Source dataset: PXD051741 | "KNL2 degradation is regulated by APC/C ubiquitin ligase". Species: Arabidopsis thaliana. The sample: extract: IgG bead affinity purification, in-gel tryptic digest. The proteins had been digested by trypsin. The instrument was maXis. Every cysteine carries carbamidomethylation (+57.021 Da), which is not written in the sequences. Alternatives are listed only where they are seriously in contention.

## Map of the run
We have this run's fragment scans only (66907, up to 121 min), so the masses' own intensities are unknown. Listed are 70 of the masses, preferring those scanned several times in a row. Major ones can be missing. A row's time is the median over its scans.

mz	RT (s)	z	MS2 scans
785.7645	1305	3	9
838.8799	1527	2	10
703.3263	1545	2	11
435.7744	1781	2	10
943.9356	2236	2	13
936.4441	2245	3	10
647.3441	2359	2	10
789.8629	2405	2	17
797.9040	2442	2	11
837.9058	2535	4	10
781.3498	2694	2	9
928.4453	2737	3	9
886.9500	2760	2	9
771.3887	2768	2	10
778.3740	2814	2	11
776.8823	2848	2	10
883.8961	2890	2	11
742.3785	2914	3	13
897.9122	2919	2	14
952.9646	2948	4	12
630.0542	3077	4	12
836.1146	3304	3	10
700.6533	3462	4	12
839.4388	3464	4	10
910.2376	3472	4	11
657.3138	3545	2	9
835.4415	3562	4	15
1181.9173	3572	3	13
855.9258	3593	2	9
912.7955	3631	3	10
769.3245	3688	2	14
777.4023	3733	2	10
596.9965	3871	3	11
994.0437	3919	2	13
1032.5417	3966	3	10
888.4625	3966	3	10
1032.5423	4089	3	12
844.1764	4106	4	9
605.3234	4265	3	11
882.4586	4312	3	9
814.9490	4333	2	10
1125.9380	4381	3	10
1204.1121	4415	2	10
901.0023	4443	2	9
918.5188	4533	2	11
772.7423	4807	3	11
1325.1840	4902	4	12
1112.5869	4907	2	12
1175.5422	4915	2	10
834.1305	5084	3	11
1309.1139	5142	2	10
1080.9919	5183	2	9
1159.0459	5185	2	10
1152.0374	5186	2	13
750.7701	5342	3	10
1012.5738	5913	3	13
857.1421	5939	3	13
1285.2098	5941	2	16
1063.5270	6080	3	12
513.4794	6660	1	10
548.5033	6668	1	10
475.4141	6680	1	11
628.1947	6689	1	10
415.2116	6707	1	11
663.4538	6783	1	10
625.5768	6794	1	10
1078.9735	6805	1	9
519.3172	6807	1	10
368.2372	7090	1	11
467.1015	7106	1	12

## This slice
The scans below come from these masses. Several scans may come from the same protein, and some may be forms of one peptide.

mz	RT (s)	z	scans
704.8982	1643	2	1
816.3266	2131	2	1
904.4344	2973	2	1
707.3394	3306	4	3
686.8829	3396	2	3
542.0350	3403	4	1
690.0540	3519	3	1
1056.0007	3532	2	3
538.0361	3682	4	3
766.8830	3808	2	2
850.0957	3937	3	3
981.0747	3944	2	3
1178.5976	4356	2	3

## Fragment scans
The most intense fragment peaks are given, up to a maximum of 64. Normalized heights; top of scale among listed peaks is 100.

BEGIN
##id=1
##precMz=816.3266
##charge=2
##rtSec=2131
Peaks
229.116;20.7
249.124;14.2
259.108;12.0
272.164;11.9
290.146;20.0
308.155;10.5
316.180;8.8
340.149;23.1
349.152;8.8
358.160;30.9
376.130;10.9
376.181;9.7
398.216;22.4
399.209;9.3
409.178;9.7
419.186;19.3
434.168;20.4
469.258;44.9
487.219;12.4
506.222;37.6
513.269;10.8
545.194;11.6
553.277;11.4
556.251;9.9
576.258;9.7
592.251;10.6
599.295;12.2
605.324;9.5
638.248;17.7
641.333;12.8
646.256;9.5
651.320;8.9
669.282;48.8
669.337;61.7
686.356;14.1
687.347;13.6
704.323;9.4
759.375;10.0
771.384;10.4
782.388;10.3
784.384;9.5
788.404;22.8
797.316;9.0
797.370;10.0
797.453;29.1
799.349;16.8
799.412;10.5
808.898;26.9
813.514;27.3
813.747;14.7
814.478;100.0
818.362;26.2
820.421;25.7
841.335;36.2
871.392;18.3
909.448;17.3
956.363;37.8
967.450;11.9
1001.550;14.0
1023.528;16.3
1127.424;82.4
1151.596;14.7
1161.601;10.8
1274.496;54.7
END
Ions assigned:
mz,ion
290.146,y2
419.186,y3
506.222,y4
669.282,y5
841.335,y7
956.363,y8
1127.424,y10
1274.496,y11
229.116,b2
358.160,b3
340.149,b3-18
487.219,b4-18
434.168,internal FGND
Peptide matches:
- EVEFGNDGDYSEDR (very high)

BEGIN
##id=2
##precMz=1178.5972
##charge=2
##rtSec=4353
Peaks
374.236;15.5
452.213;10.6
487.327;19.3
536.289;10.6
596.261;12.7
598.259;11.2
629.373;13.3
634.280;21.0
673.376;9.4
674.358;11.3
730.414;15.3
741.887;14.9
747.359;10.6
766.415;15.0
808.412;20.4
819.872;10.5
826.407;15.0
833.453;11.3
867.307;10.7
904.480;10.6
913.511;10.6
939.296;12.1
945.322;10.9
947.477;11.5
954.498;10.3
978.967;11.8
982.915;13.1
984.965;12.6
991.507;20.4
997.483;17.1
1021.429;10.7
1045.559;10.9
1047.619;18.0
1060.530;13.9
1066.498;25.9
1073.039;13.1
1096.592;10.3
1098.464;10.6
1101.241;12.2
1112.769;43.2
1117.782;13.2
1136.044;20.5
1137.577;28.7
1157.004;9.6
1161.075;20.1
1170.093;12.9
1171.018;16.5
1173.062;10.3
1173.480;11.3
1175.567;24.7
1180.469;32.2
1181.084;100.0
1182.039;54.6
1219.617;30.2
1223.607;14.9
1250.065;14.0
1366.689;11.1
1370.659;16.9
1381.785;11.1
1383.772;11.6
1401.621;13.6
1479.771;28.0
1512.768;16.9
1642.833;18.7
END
Ions assigned:
mz,ion
374.236,y3
487.327,y4
730.414,y6
1045.559,y9
1219.617,y11
1366.689,y12
1479.771,y13
1642.833,y14
1137.577,b9
1170.093,p-17^2
Peptide matches:
- IQTEELYLFSSSDLQDILNK (high)

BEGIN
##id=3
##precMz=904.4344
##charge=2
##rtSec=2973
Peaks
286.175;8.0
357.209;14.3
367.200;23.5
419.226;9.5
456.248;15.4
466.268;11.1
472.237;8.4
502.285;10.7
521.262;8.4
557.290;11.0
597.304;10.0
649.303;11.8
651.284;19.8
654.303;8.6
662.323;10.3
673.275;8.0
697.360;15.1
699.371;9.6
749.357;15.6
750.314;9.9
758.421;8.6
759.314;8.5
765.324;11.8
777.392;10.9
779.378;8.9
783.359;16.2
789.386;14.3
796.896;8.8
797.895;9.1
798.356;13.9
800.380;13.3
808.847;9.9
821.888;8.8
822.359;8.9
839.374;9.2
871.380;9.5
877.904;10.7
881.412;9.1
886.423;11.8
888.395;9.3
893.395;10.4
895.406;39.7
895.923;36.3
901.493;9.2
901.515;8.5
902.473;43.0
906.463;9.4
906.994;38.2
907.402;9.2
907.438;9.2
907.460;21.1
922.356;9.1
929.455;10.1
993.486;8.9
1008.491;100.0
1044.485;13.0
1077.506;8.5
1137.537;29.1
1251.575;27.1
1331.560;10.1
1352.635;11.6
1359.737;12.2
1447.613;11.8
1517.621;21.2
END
Ions assigned:
mz,ion
651.284,y5
798.356,y6
1008.491,y8
1137.537,y9
1251.575,y10
1352.635,y11
456.248,b4
557.290,b5
800.380,b7
839.374,y14-17^2
654.303,b6-17
783.359,b7-17
993.486,b9-17
895.923,p-17^2
Peptide matches:
- IDLNTNEPLFTNCTR (high)

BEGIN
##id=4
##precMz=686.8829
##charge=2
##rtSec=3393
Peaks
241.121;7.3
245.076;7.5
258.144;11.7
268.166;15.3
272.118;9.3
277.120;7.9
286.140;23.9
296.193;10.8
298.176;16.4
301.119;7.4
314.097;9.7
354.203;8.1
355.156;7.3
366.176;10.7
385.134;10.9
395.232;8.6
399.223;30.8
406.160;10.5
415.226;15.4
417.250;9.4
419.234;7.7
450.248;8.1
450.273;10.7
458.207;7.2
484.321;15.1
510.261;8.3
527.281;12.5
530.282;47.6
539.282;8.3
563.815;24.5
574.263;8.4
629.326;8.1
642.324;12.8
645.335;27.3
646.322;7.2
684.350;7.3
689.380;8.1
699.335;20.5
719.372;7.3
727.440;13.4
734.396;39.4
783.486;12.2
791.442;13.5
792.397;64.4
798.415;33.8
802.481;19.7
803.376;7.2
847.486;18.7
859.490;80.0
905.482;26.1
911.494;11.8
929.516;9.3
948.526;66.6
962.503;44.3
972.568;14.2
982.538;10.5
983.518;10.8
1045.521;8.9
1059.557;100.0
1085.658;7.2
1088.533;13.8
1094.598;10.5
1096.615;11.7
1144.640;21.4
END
Ions assigned:
mz,ion
645.335,y6
792.397,y7
905.482,y8
962.503,y9
1059.557,y10
530.282,y10^2
296.193,b3-18
450.273,b5-18
268.166,internal LPG
298.176,internal SLP
Peptide matches:
- ISLPGLFGNEVAR (high)
Further peaks fit a co-eluting peptide: DGILLPITQSVSK (2+, m/z 685.90): b3 286.140, b4 399.223, y8 859.490, y9 972.568, y10 1085.658

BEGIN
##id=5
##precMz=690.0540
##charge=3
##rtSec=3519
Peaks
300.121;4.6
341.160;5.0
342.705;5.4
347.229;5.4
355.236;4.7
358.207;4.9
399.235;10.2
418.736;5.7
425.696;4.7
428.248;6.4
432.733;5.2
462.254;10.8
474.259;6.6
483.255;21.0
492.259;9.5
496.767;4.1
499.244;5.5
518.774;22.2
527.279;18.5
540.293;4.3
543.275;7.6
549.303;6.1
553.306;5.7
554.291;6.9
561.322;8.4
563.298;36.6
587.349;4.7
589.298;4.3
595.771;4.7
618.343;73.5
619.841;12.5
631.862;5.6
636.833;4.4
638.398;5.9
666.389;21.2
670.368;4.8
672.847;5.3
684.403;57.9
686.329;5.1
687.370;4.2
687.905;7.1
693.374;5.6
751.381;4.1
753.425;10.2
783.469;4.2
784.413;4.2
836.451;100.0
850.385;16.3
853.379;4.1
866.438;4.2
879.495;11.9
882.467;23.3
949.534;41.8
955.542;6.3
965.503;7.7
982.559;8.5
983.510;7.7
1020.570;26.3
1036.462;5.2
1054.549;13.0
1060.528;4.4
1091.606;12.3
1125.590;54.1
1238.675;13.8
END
Ions assigned:
mz,ion
587.349,y5
684.403,y6
342.705,y6^2
783.469,y7
955.542,y9
543.275,b6
982.559,b10
666.389,y6-18
Peptide matches:
- GDVSALKPTIMTAVPAILDR (high)

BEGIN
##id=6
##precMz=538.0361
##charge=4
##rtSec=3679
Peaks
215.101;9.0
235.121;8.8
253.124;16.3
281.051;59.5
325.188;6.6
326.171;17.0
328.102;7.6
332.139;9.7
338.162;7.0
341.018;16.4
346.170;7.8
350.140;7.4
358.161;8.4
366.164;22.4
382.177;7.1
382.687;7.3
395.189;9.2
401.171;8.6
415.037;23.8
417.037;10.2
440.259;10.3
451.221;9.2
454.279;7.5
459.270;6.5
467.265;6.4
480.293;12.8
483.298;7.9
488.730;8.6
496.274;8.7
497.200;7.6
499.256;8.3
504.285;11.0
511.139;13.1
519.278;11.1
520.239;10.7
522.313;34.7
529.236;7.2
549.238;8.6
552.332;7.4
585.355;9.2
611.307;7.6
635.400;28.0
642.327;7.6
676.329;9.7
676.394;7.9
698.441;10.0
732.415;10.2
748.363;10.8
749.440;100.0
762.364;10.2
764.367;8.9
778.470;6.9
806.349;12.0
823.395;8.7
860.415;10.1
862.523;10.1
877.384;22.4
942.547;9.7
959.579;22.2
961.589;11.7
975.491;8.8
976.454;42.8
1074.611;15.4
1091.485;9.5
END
Ions assigned:
mz,ion
522.313,y4
635.400,y5
749.440,y6
862.523,y7
959.579,y8
480.293,y8^2
1074.611,y9
215.101,b2
976.454,b9
488.730,b9^2
732.415,y6-17
942.547,y8-17
325.188,internal PLN
326.171,internal PDL
496.274,internal PDLAV
Peptide matches:
- VDPMHPDLAVDPLNILRPH (high)

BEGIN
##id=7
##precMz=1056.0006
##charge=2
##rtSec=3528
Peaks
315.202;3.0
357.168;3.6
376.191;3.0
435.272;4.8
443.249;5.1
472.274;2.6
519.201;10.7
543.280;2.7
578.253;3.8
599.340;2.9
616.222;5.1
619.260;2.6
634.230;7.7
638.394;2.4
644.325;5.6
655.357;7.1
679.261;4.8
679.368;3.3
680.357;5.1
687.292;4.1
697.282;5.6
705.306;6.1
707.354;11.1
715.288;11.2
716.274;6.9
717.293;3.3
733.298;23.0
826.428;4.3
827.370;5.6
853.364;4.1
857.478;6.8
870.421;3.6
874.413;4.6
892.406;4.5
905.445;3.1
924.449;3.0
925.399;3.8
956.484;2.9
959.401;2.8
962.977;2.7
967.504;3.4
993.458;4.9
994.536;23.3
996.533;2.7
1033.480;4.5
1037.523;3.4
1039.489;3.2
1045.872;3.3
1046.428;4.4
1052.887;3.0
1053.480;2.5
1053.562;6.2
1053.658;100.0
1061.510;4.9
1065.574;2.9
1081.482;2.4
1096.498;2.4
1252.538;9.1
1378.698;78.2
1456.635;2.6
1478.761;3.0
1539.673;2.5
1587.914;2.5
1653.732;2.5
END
Ions assigned:
mz,ion
435.272,y3
655.357,y5
994.536,y8
1065.574,y9
1378.698,y12
519.201,b5
634.230,b6
733.298,b7
959.401,b9
1046.428,b10
1456.635,b14
616.222,b6-18
715.288,b7-18
716.274,b7-17
705.306,a7
Peptide matches:
- NSTTDDVPESAPLEGYFLR (high)

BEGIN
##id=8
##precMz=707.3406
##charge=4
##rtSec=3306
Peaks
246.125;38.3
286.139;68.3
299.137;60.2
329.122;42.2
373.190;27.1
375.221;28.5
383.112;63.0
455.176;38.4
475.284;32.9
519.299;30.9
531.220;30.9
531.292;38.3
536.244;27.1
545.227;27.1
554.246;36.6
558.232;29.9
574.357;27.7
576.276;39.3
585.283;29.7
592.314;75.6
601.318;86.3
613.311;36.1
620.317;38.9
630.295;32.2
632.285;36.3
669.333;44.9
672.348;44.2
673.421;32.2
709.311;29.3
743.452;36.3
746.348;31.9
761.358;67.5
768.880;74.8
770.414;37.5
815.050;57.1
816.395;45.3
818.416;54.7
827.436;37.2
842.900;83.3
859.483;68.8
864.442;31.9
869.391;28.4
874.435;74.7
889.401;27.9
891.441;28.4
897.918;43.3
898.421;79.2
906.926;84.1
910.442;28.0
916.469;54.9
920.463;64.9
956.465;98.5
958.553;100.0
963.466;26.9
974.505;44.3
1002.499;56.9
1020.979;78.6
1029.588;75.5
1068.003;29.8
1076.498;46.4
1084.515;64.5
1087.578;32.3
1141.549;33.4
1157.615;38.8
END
Ions assigned:
mz,ion
375.221,y3
601.318,y5
672.348,y6
842.900,y14^2
906.926,y15^2
956.465,y16^2
1020.979,y17^2
1141.549,y19^2
761.358,y19^3
286.139,b3
545.227,b5
632.285,b16^3
897.918,y15-18^2
898.421,y15-17^2
1076.498,y18-17^2
373.190,internal VCL
531.220,internal CLQE
Peptide matches:
- ADVVCLQEVQSDHFHEIFAPELDK (high)

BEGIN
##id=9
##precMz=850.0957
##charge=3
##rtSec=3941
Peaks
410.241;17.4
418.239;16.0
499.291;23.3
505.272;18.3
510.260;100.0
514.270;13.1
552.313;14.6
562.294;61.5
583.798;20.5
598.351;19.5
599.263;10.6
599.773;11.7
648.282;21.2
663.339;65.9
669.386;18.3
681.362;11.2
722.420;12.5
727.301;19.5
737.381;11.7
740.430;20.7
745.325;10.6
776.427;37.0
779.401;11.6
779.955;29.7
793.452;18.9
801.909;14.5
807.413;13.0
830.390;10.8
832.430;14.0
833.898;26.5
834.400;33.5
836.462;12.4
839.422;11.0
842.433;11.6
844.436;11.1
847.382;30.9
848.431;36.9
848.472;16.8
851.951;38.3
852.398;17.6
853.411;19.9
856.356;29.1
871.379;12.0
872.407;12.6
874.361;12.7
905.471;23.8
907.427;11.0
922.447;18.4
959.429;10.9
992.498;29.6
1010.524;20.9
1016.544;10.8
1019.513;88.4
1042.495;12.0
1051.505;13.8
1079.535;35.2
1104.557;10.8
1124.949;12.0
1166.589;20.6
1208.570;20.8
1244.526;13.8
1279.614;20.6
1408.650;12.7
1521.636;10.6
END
Ions assigned:
mz,ion
418.239,y4
505.272,y5
562.294,y6
663.339,y7
776.427,y8
905.471,y9
992.498,y10
1079.535,y11
1208.570,y12
1279.614,y13
1408.650,y14
499.291,b6
598.351,b7
669.386,b8
740.430,b9
410.241,b5-18
722.420,b9-18
793.452,b10-18
Peptide matches:
- AVASVAVAAASEIEAESSEITGSGSVR (very high)

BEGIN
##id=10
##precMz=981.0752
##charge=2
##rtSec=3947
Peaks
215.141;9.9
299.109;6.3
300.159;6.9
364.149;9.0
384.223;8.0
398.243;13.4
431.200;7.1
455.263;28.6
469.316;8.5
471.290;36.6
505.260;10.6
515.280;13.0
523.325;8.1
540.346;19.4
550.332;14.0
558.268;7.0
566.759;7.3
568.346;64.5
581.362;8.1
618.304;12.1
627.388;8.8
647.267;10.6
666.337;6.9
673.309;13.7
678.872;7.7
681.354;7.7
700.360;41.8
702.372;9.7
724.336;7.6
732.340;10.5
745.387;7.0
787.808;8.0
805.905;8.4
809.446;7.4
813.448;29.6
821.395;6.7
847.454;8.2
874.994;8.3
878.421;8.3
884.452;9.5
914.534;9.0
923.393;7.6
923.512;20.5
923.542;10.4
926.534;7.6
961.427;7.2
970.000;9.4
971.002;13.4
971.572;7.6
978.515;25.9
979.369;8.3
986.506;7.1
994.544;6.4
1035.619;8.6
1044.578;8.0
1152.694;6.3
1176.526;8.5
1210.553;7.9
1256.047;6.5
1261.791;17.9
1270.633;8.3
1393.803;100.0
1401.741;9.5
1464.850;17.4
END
Ions assigned:
mz,ion
471.290,y5
700.360,y8
813.448,y9
926.534,y10
1152.694,y12
1393.803,y15
1464.850,y16
874.994,y20^2
384.223,b5
568.346,b7
809.446,b10
1035.619,b12
1261.791,b14
550.332,b7-18
540.346,a7
581.362,internal PGSLIL
Peptide matches:
- VLGGGLAPGSLILIGGDPGIGK (high)

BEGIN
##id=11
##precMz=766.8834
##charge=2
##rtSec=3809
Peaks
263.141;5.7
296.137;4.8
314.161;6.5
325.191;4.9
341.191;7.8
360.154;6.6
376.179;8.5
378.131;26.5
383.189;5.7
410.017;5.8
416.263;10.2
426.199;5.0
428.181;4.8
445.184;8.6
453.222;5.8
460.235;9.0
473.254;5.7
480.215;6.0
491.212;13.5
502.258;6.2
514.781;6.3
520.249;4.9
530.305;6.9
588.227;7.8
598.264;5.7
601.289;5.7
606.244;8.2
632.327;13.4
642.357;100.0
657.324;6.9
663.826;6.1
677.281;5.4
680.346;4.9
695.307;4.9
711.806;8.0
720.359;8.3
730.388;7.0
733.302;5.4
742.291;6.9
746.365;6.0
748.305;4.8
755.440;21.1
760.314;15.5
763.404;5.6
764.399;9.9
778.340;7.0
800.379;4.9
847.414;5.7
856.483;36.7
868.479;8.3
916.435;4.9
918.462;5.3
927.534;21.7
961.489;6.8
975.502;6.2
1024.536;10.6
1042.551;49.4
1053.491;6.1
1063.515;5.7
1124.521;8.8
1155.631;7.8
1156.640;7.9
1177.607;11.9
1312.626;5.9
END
Ions assigned:
mz,ion
416.263,y3
642.357,y5
755.440,y6
856.483,y7
927.534,y8
1042.551,y9
1155.631,y10
378.131,b3
491.212,b4
606.244,b5
677.281,b6
778.340,b7
1024.536,y9-18
588.227,b5-18
760.314,b7-18
1156.640,y10 isotope
Peptide matches:
- DDFLDATIPEIQR (very high)

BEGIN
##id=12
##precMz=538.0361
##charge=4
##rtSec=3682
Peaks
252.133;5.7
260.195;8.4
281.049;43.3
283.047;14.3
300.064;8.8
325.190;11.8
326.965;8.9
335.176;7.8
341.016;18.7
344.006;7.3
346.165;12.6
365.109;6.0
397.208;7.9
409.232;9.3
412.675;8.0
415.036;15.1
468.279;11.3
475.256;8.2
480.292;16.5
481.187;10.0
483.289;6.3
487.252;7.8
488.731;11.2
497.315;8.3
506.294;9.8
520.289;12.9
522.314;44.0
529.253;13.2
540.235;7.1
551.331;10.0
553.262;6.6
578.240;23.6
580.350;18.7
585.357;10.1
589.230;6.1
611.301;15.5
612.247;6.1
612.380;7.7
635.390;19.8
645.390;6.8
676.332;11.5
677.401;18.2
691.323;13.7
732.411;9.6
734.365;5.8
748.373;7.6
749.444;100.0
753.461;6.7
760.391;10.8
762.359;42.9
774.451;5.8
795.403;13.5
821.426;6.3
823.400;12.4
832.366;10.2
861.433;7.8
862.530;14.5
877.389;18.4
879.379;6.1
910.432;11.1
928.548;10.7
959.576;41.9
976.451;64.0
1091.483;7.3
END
The same precursor as scan 6 and at about the same time. Recurring here: scan 6's b9, b9^2, y4, y5, y6, y7, y8 and y8^2.
Ions assigned:
mz,ion
409.232,y3
522.314,y4
635.390,y5
749.444,y6
862.530,y7
959.576,y8
480.292,y8^2
976.451,b9
488.731,b9^2
732.411,y6-17
529.253,b10-18^2
397.208,internal PDLA
481.187,internal DPMH
497.315,internal NILR
578.240,internal PMHPD
611.301,internal PDLAVD
691.323,internal PMHPDL
Peptide matches:
- VDPMHPDLAVDPLNILRPH (high)

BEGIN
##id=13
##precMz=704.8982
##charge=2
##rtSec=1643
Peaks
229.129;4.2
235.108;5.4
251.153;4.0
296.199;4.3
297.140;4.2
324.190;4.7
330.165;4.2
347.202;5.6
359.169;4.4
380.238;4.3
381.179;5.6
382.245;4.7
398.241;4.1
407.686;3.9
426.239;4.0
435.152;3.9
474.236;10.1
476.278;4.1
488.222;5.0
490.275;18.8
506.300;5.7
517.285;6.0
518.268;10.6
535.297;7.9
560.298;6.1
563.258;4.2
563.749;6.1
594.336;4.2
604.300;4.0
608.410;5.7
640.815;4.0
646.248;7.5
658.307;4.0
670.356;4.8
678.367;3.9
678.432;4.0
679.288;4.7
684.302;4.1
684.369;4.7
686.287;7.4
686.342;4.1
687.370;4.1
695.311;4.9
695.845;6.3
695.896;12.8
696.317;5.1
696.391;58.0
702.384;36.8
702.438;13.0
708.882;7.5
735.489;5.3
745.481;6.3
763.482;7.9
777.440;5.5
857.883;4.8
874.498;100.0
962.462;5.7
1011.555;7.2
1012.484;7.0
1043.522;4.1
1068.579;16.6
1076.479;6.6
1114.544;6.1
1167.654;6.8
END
Ions assigned:
mz,ion
476.278,y4
777.440,y7
874.498,y8
1011.555,y9
1068.579,y10
1167.654,y11
398.241,b4
535.297,b5
324.190,b3-17
517.285,b5-18
518.268,b5-17
695.896,p-18^2
696.391,p-17^2
Peptide matches:
- QIVGHPSTILTSR (very high)

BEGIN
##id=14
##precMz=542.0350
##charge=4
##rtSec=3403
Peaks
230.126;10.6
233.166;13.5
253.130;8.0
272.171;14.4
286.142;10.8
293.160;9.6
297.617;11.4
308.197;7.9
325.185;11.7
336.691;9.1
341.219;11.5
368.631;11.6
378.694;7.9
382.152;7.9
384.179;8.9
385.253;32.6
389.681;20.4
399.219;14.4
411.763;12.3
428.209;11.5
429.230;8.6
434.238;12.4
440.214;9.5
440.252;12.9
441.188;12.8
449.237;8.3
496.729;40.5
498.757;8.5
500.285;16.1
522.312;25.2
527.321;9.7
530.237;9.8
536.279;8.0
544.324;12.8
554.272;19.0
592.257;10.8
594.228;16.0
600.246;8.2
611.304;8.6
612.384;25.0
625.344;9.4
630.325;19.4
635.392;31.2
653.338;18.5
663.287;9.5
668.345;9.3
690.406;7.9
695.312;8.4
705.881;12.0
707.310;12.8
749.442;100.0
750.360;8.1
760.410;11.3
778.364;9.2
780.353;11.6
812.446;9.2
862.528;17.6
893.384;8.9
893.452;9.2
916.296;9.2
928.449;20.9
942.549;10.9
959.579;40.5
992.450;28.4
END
Against scan 6, this peptide measures about 16.00 Da heavier. Shared peaks include scan 6's y4, y5, y6, y7 and y8. Moved by the same mass, divided by the ion's charge: that scan's b9 to 992.450, b9^2 to 496.729.
Ions assigned:
mz,ion
253.130,y2
522.312,y4
635.392,y5
749.442,y6
862.528,y7
959.579,y8
992.450,b9
496.729,b9^2
942.549,y8-17
928.449,b9-64
286.142,internal AVD
325.185,internal PLN
341.219,internal LNI
382.152,internal PM[+15.9949]H
440.214,internal DPLN
611.304,internal PDLAVD
Peptide matches:
- VDPM[+15.9949]HPDLAVDPLNILRPH (high)

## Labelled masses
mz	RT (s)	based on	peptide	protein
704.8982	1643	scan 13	QIVGHPSTILTSR	CCR4-2
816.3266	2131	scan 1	EVEFGNDGDYSEDR	OVA1
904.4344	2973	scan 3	IDLNTNEPLFTNCTR	CCR4-2
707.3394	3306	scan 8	ADVVCLQEVQSDHFHEIFAPELDK	CCR4-2
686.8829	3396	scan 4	ISLPGLFGNEVAR	ATRADA
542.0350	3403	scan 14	VDPM[+15.9949]HPDLAVDPLNILRPH	CCR4-2
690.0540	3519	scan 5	GDVSALKPTIMTAVPAILDR	LACS8
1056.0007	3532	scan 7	NSTTDDVPESAPLEGYFLR	CCR4-2
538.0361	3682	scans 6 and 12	VDPMHPDLAVDPLNILRPH	CCR4-2
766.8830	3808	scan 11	DDFLDATIPEIQR	At1g27900
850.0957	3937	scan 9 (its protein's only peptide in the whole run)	AVASVAVAAASEIEAESSEITGSGSVR	AT5g12010/F14F18_180 (Q9LYH2) (rests on one peptide)
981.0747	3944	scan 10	VLGGGLAPGSLILIGGDPGIGK	ATRADA
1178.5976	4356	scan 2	IQTEELYLFSSSDLQDILNK	ATRADA

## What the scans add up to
- Scans 2, 4 and 10: 3 peptides of DNA repair protein RadA-like protein (ATRADA, F4K8X8). These scans cover residues 231-265 and 309-328 of its 627 residues.
- Scans 3, 6, 7, 8, 12, 13 and 14: 5 peptides of Carbon catabolite repressor protein 4 homolog 2 (CCR4-2, Q9M2F8). These scans cover residues 32-50, 203-215, 295-318, 477-495 and 528-542 of its 603 residues.